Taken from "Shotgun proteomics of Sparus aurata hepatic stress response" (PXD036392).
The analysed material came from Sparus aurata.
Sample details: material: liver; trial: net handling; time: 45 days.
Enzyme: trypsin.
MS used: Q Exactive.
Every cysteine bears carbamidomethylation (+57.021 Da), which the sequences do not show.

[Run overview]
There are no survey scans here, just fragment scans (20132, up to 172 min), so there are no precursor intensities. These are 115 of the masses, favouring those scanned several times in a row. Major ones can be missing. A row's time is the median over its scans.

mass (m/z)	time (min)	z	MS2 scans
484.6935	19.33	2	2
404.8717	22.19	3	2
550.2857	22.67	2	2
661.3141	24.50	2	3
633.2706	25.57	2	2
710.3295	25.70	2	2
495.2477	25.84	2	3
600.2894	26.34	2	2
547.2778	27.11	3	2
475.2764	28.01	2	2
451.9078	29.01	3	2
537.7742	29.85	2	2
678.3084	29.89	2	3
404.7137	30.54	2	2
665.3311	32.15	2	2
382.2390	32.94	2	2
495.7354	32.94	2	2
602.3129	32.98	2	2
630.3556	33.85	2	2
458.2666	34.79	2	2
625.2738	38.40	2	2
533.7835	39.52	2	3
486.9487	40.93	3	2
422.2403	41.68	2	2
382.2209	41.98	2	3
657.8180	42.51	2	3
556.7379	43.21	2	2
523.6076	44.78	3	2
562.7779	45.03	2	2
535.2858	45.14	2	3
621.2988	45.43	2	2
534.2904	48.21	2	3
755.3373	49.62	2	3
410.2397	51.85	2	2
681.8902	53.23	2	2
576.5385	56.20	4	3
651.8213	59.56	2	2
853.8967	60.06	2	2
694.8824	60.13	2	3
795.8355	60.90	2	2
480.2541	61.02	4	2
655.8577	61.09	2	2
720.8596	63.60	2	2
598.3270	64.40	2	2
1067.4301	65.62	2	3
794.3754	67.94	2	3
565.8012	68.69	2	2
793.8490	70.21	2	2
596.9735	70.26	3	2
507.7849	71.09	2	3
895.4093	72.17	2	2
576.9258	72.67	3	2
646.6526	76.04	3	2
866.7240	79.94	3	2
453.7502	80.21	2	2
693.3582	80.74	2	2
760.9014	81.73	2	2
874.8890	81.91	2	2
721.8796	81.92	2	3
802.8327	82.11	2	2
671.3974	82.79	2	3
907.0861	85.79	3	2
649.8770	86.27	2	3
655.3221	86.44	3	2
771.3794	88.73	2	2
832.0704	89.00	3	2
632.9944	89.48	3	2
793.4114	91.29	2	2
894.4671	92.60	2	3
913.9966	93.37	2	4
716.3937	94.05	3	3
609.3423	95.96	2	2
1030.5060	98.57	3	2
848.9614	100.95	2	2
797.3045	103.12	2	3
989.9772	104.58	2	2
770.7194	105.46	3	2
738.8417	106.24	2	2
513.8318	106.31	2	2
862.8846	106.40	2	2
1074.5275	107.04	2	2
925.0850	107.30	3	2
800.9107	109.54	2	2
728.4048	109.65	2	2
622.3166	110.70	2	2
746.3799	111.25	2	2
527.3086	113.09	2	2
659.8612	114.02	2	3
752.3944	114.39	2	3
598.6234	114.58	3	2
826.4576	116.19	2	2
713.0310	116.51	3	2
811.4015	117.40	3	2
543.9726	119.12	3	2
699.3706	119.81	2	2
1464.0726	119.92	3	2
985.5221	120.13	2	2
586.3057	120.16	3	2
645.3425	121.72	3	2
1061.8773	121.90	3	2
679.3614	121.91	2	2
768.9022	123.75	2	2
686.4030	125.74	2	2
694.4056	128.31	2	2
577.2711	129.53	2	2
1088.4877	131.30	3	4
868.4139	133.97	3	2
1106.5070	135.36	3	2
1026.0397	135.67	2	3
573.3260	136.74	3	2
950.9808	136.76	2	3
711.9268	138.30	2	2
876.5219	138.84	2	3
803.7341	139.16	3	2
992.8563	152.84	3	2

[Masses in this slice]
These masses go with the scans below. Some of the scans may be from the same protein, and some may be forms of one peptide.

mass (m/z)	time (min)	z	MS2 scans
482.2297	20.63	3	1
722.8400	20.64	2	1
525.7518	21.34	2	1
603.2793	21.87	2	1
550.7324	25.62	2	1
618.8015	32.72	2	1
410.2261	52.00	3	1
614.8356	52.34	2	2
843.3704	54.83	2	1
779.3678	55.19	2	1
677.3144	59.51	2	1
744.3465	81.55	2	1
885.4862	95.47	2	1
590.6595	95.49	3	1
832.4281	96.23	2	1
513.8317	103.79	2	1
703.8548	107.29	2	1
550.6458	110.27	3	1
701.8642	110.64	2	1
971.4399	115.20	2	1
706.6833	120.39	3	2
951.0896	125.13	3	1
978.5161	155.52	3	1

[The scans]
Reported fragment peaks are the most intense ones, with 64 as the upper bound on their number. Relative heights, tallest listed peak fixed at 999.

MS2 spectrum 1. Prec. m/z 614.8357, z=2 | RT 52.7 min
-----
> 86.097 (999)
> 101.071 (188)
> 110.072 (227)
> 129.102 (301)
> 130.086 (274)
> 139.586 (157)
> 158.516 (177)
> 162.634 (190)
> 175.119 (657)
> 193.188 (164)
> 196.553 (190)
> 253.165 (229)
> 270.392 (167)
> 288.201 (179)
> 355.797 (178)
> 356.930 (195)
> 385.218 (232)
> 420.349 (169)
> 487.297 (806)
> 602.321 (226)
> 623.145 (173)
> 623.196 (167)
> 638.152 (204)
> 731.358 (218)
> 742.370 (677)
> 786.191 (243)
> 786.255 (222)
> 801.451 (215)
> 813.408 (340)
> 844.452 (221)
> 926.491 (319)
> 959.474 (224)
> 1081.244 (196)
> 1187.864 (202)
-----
Rank 1: IRDLEDALQR (near certain, 99%)
Ion assignments: [(175.12, "y1"), (487.30, "y4"), (602.32, "y5"), (844.45, "y7"), (959.47, "y8"), (385.22, "b3"), (742.37, "b6"), (813.41, "b7"), (926.49, "b8"), (253.17, "b2-NH3"), (86.10, "Imm-L/I"), (101.07, "Imm-Q")]

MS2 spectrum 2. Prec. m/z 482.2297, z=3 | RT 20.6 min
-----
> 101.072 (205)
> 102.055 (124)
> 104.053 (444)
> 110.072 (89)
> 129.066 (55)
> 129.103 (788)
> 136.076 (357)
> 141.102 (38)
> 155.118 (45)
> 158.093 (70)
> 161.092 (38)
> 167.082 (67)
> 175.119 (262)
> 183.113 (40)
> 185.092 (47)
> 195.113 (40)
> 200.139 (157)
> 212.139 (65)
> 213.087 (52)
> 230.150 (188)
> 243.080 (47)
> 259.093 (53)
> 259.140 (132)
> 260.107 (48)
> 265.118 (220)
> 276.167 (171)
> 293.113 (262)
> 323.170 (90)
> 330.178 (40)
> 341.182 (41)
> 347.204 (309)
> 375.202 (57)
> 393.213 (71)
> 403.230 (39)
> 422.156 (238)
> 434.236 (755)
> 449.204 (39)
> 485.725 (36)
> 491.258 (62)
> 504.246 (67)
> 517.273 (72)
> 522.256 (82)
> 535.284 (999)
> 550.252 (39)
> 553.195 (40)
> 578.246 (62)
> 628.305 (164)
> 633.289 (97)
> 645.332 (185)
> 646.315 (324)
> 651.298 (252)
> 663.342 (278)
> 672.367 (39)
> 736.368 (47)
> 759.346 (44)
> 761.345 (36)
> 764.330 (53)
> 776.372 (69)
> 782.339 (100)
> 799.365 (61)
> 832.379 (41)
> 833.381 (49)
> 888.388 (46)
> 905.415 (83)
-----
Rank 1: TKYEEMQTSATR (near certain, 99%)
Ion assignments: [(175.12, "y1"), (276.17, "y2"), (347.20, "y3"), (434.24, "y4"), (535.28, "y5"), (663.34, "y6"), (230.15, "b2"), (393.21, "b3"), (522.26, "b4"), (651.30, "b5"), (782.34, "b6"), (158.09, "y1-NH3"), (259.14, "y2-NH3"), (330.18, "y3-NH3"), (517.27, "y5-H2O"), (645.33, "y6-H2O"), (646.32, "y6-NH3"), (323.17, "y6-H2O^2"), (776.37, "y7-H2O"), (905.42, "y8-H2O"), (212.14, "b2-H2O"), (375.20, "b3-H2O"), (504.25, "b4-H2O"), (633.29, "b5-H2O"), (764.33, "b6-H2O"), (259.09, "int EE"), (260.11, "int MQ"), (265.12, "int YE-CO"), (293.11, "int YE"), (422.16, "int YEE"), (550.25, "int KYEE"), (553.20, "int YEEM"), (101.07, "Imm-Q"), (102.06, "Imm-E"), (104.05, "Imm-M"), (136.08, "Imm-Y")]

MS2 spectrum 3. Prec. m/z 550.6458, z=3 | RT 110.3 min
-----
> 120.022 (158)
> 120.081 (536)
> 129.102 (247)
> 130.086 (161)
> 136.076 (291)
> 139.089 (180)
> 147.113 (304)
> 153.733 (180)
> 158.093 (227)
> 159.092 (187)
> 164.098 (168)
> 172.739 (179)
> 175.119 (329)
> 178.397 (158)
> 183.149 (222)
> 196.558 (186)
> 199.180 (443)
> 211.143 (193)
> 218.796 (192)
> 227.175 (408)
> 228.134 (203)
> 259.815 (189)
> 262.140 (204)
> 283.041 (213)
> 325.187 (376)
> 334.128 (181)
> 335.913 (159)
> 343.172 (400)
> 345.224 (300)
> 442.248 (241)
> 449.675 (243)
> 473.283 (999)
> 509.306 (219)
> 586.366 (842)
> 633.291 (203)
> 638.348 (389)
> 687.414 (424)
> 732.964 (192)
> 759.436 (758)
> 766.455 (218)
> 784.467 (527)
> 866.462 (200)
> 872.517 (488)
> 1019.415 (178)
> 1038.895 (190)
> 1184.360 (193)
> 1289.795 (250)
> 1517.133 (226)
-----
Rank 1: APLNLEIDPTIQAVR (near certain, 99%)
Ion assignments: [(175.12, "y1"), (345.22, "y3"), (473.28, "y4"), (586.37, "y5"), (687.41, "y6"), (784.47, "y7"), (509.31, "b5"), (638.35, "b6"), (866.46, "b8"), (158.09, "y1-NH3"), (766.46, "y7-H2O"), (325.19, "int PLN")]

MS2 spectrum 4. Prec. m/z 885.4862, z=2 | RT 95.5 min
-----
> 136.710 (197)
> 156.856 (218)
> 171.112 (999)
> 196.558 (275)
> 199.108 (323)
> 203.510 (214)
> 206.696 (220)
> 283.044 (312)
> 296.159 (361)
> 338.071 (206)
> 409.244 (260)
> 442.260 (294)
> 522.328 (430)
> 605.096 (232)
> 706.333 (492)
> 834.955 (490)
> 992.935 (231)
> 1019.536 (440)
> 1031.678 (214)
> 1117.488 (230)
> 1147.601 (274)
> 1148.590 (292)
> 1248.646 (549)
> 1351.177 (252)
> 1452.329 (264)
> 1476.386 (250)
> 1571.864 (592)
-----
Rank 1: TPPLLTGALTVSTQNEK (near certain, 99%)
Ion assignments: [(706.33, "y6"), (1019.54, "y9"), (1147.60, "y11"), (1248.65, "y12"), (1571.86, "y15"), (834.96, "y16^2"), (199.11, "b2"), (296.16, "b3"), (409.24, "b4"), (522.33, "b5"), (171.11, "a2")]

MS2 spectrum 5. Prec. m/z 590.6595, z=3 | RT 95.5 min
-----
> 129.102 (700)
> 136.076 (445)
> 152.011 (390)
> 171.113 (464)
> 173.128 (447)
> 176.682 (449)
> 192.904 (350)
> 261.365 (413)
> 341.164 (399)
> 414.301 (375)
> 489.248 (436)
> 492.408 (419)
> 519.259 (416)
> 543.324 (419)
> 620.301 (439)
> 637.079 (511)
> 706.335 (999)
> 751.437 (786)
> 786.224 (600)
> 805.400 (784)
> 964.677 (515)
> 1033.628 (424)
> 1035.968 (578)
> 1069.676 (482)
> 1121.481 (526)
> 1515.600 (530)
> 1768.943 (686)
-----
Rank 1: TPPLLTGALTVSTQNEK (toss-up, 60%); something else (toss-up, 40%)
Ion assignments: [(706.34, "y6"), (805.40, "y7"), (751.44, "b8"), (129.10, "y1-H2O"), (171.11, "a2")]

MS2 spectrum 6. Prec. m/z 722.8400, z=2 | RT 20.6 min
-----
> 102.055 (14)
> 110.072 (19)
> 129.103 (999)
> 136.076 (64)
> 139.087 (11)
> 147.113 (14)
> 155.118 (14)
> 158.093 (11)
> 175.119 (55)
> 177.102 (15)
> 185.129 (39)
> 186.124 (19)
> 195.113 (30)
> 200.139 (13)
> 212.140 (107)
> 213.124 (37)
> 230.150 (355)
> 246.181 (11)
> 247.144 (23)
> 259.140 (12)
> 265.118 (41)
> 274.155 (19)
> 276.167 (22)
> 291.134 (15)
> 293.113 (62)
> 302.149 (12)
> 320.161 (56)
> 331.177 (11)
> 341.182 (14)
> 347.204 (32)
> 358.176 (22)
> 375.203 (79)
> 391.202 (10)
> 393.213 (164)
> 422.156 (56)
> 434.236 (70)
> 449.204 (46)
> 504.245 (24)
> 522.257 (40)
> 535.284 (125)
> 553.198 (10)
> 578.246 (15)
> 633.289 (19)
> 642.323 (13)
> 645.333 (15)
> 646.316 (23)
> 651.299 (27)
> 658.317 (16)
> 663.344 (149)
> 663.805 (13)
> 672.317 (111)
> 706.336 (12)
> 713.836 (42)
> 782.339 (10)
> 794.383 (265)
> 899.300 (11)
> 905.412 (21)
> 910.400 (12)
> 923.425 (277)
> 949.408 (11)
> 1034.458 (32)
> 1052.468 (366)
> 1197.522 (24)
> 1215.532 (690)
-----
Same neutral mass as scan 2, in a different charge state and at about the same time. Shared peaks include that scan's b5, b6, y1, y2, y3, y4, y5 and y6.
Rank 1: TKYEEMQTSATR (near certain, 99%)
Ion assignments: [(175.12, "y1"), (276.17, "y2"), (347.20, "y3"), (434.24, "y4"), (535.28, "y5"), (663.34, "y6"), (794.38, "y7"), (923.43, "y8"), (1052.47, "y9"), (1215.53, "y10"), (672.32, "y11^2"), (230.15, "b2"), (393.21, "b3"), (522.26, "b4"), (651.30, "b5"), (782.34, "b6"), (910.40, "b7"), (158.09, "y1-NH3"), (259.14, "y2-NH3"), (645.33, "y6-H2O"), (646.32, "y6-NH3"), (905.41, "y8-H2O"), (1034.46, "y9-H2O"), (1197.52, "y10-H2O"), (663.81, "y11-NH3^2"), (212.14, "b2-H2O"), (213.12, "b2-NH3"), (375.20, "b3-H2O"), (504.25, "b4-H2O"), (633.29, "b5-H2O"), (713.84, "p-H2O^2"), (265.12, "int YE-CO"), (293.11, "int YE"), (422.16, "int YEE"), (553.20, "int YEEM"), (102.06, "Imm-E"), (136.08, "Imm-Y")]

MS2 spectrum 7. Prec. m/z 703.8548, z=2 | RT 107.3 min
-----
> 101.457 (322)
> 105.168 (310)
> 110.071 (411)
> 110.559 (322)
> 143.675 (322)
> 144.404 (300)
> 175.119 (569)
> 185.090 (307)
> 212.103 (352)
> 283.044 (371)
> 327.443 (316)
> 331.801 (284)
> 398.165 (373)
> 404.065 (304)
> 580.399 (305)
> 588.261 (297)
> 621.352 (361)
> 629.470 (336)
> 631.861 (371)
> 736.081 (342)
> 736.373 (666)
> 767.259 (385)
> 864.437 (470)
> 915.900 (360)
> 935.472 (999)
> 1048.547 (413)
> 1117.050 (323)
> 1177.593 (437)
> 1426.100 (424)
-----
Rank 1: QTEIAQDIFWR (near certain, 99%)
Ion assignments: [(175.12, "y1"), (621.35, "y4"), (736.37, "y5"), (864.44, "y6"), (935.47, "y7"), (1048.55, "y8"), (1177.59, "y9"), (212.10, "b2-H2O")]

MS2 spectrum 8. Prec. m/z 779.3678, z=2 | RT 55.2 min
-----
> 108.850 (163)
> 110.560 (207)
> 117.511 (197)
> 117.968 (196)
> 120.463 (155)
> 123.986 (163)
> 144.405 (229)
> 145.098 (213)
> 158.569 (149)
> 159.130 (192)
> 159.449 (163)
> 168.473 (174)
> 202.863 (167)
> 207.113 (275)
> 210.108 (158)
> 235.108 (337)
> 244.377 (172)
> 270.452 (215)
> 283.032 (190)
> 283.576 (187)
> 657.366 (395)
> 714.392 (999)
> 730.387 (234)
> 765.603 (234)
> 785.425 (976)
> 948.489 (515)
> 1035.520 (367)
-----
Rank 1: SFSSNSYAGPSINAR (very likely, 90%)
Ion assignments: [(657.37, "y6"), (714.39, "y7"), (785.43, "y8"), (948.49, "y9"), (1035.52, "y10"), (235.11, "b2"), (207.11, "a2")]

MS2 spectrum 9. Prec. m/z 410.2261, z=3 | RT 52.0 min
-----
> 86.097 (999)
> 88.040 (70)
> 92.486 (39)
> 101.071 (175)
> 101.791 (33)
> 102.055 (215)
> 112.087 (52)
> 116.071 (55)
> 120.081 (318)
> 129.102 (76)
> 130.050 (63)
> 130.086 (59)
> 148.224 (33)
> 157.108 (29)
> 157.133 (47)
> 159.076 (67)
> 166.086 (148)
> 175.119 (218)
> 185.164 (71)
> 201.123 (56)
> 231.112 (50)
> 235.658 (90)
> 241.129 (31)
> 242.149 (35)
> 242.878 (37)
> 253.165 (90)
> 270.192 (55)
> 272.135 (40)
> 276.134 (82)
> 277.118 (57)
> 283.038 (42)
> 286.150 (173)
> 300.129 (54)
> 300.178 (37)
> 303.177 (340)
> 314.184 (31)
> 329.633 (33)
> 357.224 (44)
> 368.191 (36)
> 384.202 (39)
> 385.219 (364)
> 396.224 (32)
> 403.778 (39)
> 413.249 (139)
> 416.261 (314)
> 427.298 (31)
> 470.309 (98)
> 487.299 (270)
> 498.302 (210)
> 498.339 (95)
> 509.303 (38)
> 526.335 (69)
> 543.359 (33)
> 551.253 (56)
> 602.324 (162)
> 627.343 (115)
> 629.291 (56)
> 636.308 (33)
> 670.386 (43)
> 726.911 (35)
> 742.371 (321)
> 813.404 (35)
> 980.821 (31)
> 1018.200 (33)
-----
The same neutral mass as scan 1, in a different charge state. Recurring here: scan 1's b3, b6, b7, y1, y4 and y5.
Rank 1: IRDLEDALQR (near certain, 99%)
Ion assignments: [(175.12, "y1"), (303.18, "y2"), (416.26, "y3"), (487.30, "y4"), (602.32, "y5"), (270.19, "b2"), (385.22, "b3"), (498.30, "b4"), (627.34, "b5"), (742.37, "b6"), (813.40, "b7"), (157.11, "y1-H2O"), (286.15, "y2-NH3"), (253.17, "b2-NH3"), (368.19, "b3-NH3"), (357.22, "a3"), (470.31, "a4"), (242.15, "int LQ"), (272.14, "int RD"), (86.10, "Imm-L/I"), (88.04, "Imm-D"), (101.07, "Imm-Q"), (102.06, "Imm-E"), (112.09, "Imm-R-NH3")]

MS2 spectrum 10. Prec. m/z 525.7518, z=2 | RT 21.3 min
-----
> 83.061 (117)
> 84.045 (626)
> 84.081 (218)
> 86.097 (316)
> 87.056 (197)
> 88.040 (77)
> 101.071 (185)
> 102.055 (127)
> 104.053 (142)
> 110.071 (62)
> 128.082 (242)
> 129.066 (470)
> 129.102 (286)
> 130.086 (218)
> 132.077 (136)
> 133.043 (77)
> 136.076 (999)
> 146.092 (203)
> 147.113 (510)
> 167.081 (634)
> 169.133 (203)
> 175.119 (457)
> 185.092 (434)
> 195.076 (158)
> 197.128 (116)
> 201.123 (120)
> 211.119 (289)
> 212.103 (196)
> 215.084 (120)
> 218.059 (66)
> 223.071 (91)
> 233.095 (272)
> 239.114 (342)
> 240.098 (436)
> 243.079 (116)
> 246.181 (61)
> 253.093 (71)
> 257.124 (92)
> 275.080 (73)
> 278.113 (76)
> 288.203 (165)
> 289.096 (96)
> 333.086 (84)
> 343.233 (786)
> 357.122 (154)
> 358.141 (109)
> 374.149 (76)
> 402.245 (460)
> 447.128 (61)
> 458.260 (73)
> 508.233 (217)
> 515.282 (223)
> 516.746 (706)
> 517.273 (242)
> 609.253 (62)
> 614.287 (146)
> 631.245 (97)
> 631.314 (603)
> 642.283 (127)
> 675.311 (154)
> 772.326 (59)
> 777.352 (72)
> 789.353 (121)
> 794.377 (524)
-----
Rank 1: QQYNDNIR (near certain, 99%)
Ion assignments: [(175.12, "y1"), (288.20, "y2"), (402.25, "y3"), (517.27, "y4"), (631.31, "y5"), (794.38, "y6"), (257.12, "b2"), (614.29, "y5-NH3"), (777.35, "y6-NH3"), (239.11, "b2-H2O"), (240.10, "b2-NH3"), (631.25, "b5-H2O"), (101.07, "a1"), (516.75, "p-H2O^2"), (84.05, "Imm-Q-NH3"), (86.10, "Imm-L/I"), (87.06, "Imm-N"), (88.04, "Imm-D"), (136.08, "Imm-Y")]
Another precursor seems to contribute: EMNCGDPVK/2 at m/z 525.22, with y1 147.11, y2 246.18, y3 343.23, y4 458.26, y5 515.28, y6 675.31, y7 789.35

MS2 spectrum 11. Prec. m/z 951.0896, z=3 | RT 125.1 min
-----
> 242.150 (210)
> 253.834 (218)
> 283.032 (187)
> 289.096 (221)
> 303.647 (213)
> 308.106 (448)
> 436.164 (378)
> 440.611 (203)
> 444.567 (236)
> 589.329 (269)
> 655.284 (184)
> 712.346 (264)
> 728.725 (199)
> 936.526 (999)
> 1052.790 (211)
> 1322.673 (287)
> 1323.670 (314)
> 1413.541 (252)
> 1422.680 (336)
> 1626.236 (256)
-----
Rank 1: FCQYLQLDDMDYCYPHLLSNQK (toss-up, 60%); something else (toss-up, 40%)
Ion assignments: [(589.33, "y5"), (936.53, "y8"), (1422.68, "y11"), (308.11, "b2"), (436.16, "b3"), (242.15, "int LQ"), (289.10, "int CQ")]

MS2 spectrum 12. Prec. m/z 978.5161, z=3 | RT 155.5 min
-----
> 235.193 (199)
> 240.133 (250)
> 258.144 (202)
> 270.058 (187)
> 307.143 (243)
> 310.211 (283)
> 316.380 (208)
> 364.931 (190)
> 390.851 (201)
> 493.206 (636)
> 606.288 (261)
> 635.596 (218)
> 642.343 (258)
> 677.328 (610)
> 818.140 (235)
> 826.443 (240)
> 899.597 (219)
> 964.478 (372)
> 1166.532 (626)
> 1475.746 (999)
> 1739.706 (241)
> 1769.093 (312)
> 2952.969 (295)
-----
Rank 1: AVSVADVVLWAALYPVLSDSSLALGECK (very likely, 90%)
Ion assignments: [(307.14, "y2"), (493.21, "y4"), (606.29, "y5"), (677.33, "y6"), (964.48, "y9"), (1166.53, "y11"), (1475.75, "y14"), (258.14, "b3"), (642.34, "b7"), (240.13, "b3-H2O"), (310.21, "int PVL")]

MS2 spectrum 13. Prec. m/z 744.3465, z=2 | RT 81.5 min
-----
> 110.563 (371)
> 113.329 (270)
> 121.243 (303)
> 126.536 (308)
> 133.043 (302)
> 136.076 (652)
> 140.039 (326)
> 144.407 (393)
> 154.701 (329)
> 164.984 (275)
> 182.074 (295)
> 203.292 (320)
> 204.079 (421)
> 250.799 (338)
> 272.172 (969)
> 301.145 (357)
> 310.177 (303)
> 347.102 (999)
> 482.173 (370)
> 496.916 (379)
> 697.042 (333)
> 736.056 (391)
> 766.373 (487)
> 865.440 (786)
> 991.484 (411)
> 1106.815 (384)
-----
Rank 1: CADYLVTGTWSSK (very likely, 90%)
Ion assignments: [(766.37, "y7"), (865.44, "y8"), (347.10, "b3"), (133.04, "a1"), (204.08, "a2"), (136.08, "Imm-Y")]

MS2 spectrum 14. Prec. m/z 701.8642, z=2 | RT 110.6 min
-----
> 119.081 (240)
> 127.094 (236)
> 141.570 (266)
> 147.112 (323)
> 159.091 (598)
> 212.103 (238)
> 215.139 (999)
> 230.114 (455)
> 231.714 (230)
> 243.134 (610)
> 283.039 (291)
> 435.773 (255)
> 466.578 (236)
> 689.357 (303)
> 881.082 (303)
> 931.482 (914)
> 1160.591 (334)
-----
Rank 1: LETQLEQWLDK (very likely, 90%)
Ion assignments: [(147.11, "y1"), (689.36, "y5"), (931.48, "y7"), (1160.59, "y9"), (243.13, "b2"), (215.14, "a2"), (212.10, "int TQ-H2O"), (230.11, "int TQ"), (159.09, "Imm-W")]

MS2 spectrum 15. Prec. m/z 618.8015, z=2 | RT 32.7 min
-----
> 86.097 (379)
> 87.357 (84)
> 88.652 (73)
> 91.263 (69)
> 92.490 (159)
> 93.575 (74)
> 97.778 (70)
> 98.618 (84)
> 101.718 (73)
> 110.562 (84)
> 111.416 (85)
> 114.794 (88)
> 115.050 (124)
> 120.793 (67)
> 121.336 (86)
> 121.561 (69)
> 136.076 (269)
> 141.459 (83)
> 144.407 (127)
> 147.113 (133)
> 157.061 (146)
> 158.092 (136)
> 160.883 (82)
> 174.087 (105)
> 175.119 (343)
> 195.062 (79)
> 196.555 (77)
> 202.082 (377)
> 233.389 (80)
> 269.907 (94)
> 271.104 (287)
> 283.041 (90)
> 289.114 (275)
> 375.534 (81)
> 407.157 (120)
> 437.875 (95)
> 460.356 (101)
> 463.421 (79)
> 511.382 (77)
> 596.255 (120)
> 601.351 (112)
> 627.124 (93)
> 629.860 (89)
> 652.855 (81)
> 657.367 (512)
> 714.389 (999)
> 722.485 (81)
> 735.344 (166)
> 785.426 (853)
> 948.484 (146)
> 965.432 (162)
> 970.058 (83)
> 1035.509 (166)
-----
Against scan 8, the neutral mass is about 321.13 Da lighter. Shared peaks include scan 8's y6, y7, y8 and y9.
Rank 1: SNSYAGPSINAR (near certain, 99%)
Ion assignments: [(175.12, "y1"), (657.37, "y6"), (714.39, "y7"), (785.43, "y8"), (948.48, "y9"), (202.08, "b2"), (289.11, "b3"), (158.09, "y1-NH3"), (271.10, "b3-H2O"), (174.09, "a2"), (86.10, "Imm-L/I"), (136.08, "Imm-Y")]

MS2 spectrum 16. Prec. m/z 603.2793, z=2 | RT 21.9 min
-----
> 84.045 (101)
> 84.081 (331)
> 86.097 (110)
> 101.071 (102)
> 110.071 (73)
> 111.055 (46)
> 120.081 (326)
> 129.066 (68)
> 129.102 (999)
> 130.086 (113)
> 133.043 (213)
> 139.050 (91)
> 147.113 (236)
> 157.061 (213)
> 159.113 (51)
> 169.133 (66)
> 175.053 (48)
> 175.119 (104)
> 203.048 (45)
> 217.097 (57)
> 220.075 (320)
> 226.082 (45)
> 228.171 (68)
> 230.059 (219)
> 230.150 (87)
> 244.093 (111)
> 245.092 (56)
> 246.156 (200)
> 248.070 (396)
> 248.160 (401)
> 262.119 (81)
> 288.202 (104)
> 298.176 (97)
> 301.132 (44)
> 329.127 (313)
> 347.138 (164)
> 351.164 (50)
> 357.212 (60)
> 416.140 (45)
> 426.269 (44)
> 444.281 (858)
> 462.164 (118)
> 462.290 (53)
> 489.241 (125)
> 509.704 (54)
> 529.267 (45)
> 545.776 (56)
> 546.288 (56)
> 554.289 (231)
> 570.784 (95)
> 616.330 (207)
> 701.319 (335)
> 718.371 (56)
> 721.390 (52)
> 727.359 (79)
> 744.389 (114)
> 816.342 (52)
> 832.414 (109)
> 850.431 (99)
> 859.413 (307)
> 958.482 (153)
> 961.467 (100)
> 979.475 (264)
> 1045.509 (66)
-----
Rank 1: CSVDQGDPVTK (near certain, 99%)
Ion assignments: [(147.11, "y1"), (248.16, "y2"), (444.28, "y4"), (616.33, "y6"), (744.39, "y7"), (859.41, "y8"), (958.48, "y9"), (1045.51, "y10"), (248.07, "b2"), (347.14, "b3"), (462.16, "b4"), (129.10, "y1-H2O"), (130.09, "y1-NH3"), (230.15, "y2-H2O"), (426.27, "y4-H2O"), (727.36, "y7-NH3"), (230.06, "b2-H2O"), (329.13, "b3-H2O"), (133.04, "a1"), (220.08, "a2"), (244.09, "int DQ"), (298.18, "int PVT"), (416.14, "int DQGD"), (84.05, "Imm-Q-NH3"), (84.08, "Imm-K-NH3"), (101.07, "Imm-Q")]

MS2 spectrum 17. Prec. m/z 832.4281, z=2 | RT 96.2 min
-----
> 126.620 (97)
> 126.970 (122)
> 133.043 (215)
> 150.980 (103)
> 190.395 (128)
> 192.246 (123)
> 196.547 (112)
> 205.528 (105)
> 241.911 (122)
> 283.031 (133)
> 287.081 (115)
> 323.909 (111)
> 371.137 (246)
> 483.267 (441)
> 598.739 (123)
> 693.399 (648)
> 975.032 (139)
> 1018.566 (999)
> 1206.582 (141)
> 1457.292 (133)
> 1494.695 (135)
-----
Rank 1: EVCSGLPLDPLPPNR (toss-up, 60%); something else (toss-up, 40%)
Ion assignments: [(483.27, "y4"), (693.40, "y6"), (1018.57, "y9"), (371.14, "b3-H2O"), (133.04, "Imm-C(cam)")]

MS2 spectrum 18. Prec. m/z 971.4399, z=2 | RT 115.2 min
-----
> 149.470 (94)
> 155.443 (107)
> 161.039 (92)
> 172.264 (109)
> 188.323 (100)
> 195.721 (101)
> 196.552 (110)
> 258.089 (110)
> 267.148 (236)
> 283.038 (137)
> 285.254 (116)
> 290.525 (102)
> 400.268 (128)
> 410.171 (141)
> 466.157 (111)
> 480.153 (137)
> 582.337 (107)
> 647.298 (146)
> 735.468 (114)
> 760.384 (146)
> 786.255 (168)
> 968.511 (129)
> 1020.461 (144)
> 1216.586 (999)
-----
Rank 1: FFDGCVPVMELQQEDK (very likely, 90%)
Ion assignments: [(647.30, "y5"), (760.38, "y6"), (1020.46, "y8"), (1216.59, "y10"), (410.17, "b3"), (267.15, "a2"), (480.15, "int FDGC")]

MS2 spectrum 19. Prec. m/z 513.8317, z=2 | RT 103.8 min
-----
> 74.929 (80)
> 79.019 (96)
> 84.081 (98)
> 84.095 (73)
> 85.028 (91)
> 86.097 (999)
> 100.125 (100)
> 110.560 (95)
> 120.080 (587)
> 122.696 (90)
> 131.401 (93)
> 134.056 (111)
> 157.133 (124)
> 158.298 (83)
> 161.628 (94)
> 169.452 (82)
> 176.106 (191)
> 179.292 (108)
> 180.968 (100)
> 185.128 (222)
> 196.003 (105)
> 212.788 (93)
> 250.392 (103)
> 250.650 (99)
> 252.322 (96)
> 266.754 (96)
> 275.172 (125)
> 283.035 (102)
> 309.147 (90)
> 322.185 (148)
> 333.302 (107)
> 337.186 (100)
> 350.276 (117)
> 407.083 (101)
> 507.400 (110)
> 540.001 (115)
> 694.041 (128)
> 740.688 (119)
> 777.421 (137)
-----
Rank 1: LALVEILQK (very likely, 90%)
Ion assignments: [(275.17, "y2"), (185.13, "b2"), (157.13, "a2"), (84.08, "Imm-K-NH3"), (86.10, "Imm-L/I")]

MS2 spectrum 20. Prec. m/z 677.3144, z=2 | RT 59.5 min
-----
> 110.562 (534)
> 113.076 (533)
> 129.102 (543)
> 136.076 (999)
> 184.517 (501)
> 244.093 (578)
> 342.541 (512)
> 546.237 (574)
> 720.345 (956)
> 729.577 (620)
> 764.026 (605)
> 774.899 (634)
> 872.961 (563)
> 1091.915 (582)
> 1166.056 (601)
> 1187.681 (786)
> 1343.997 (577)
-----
Rank 1: NEYNITGLCNR (toss-up, 60%); something else (toss-up, 40%)
Ion assignments: [(720.35, "y6"), (244.09, "b2"), (136.08, "Imm-Y")]

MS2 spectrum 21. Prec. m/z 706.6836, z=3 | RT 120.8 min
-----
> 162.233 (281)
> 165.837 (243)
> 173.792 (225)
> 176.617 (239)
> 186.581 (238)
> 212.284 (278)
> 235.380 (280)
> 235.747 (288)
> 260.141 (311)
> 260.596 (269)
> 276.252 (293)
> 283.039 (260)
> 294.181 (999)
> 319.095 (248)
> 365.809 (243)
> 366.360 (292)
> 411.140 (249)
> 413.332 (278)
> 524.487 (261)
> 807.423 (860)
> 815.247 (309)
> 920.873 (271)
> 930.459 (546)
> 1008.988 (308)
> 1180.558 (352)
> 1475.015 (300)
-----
Rank 1: MKLEADLHNMQGLVEDFK (toss-up, 60%); something else (toss-up, 40%)
Ion assignments: [(294.18, "y2"), (807.42, "y7"), (1180.56, "y10"), (260.14, "b2")]

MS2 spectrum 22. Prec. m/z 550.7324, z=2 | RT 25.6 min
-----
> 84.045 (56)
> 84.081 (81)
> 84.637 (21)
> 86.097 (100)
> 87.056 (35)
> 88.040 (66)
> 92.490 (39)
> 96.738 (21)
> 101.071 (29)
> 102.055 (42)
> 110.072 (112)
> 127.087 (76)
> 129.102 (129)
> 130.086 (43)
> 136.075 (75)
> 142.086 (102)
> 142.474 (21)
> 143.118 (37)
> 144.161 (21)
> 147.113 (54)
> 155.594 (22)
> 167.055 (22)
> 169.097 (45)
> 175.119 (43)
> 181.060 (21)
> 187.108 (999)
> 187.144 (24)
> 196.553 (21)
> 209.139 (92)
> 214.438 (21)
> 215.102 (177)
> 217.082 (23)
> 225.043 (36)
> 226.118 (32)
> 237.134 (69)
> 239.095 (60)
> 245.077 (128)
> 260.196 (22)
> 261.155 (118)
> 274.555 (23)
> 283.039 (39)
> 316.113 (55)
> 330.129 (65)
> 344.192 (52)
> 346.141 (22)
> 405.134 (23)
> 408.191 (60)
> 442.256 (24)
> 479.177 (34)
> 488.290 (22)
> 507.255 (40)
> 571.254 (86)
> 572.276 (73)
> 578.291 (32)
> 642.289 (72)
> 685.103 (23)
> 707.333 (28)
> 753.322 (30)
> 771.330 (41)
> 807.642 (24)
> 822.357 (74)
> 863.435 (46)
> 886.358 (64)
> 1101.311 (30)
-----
Rank 1: DVDEAYM[Oxidation]NK (near certain, 99%)
Ion assignments: [(147.11, "y1"), (261.16, "y2"), (408.19, "y3"), (571.25, "y4"), (642.29, "y5"), (771.33, "y6"), (886.36, "y7"), (215.10, "b2"), (330.13, "b3"), (129.10, "y1-H2O"), (130.09, "y1-NH3"), (344.19, "y3-CH4SO"), (507.26, "y4-CH4SO"), (578.29, "y5-CH4SO"), (707.33, "y6-CH4SO"), (753.32, "y6-H2O"), (822.36, "y7-CH4SO"), (88.04, "a1"), (187.11, "a2"), (217.08, "int DE-CO"), (245.08, "int DE"), (316.11, "int DEA"), (479.18, "int DEAY"), (84.05, "Imm-E-H2O"), (84.08, "Imm-K-NH3"), (87.06, "Imm-N"), (102.06, "Imm-E"), (136.08, "Imm-Y")]

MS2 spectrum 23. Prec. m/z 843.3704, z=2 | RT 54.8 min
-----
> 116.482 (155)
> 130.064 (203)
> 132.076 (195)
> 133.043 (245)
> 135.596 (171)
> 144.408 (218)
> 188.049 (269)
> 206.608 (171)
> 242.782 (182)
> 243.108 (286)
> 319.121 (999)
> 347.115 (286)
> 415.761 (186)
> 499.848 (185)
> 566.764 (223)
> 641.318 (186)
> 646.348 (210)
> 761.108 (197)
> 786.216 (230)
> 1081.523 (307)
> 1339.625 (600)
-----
Rank 1: CWSGNSNAYETIQR (toss-up, 60%); something else (toss-up, 40%)
Ion assignments: [(646.35, "y5"), (1081.52, "y9"), (1339.63, "y12"), (347.12, "b2"), (133.04, "a1"), (319.12, "a2")]

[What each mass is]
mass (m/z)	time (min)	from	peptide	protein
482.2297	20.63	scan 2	TKYEEMQTSATR	Cytoskeletal type II keratin 8 (A0A1S6JYS2)
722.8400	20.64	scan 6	TKYEEMQTSATR	Cytoskeletal type II keratin 8 (A0A1S6JYS2)
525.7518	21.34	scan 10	QQYNDNIR	UROC1
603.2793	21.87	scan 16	CSVDQGDPVTK	HHIPL1
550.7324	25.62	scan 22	DVDEAYM[Oxidation]NK	Cytoskeletal type II keratin 8 (A0A1S6JYS2)
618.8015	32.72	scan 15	SNSYAGPSINAR	Cytoskeletal type II keratin 8 (A0A1S6JYS2)
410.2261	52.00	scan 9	IRDLEDALQR	Cytoskeletal type II keratin 8 (A0A1S6JYS2)
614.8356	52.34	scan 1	IRDLEDALQR	Cytoskeletal type II keratin 8 (A0A1S6JYS2)
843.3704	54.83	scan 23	CWSGNSNAYETIQR (uncertain)	UROC1, if the peptide is right
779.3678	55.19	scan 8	SFSSNSYAGPSINAR	Cytoskeletal type II keratin 8 (A0A1S6JYS2)
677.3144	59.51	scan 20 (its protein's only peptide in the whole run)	NEYNITGLCNR (uncertain)	MAK16, if the peptide is right (rests on one peptide)
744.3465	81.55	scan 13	CADYLVTGTWSSK	PSAT1
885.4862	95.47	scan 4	TPPLLTGALTVSTQNEK	Ependymin-1-like (A0A671XUL0)
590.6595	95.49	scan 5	TPPLLTGALTVSTQNEK (uncertain)	Ependymin-1-like (A0A671XUL0), if the peptide is right
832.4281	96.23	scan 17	EVCSGLPLDPLPPNR (uncertain)	UROC1, if the peptide is right
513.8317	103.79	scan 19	LALVEILQK	Cytochrome P450 3A (A0A671TVE8)
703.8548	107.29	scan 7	QTEIAQDIFWR	MARS1
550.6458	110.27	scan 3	APLNLEIDPTIQAVR	Cytoskeletal type II keratin 8 (A0A1S6JYS2)
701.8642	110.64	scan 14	LETQLEQWLDK	MARS1
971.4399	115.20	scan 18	FFDGCVPVMELQQEDK	MARS1
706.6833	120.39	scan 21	MKLEADLHNMQGLVEDFK (uncertain)	Cytoskeletal type II keratin 8 (A0A1S6JYS2), if the peptide is right
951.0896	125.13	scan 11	FCQYLQLDDMDYCYPHLLSNQK (uncertain)	HHIPL1, if the peptide is right
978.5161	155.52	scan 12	AVSVADVVLWAALYPVLSDSSLALGECK	MARS1

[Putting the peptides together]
- Scans 1, 2, 3, 6, 8, 9, 15 and 22: 6 peptides of Cytoskeletal type II keratin 8 (A0A1S6JYS2). These scans cover residues 19-33, 104-118, 229-237, 314-325 and 383-392 of its 540 residues. Scan 21 may belong here too.
- Scans 7, 12, 14 and 18: 4 peptides of Methionine--tRNA ligase, cytoplasmic (MARS1, A0A671Y775). These scans cover residues 137-164, 364-374, 459-469 and 666-681 of its 931 residues.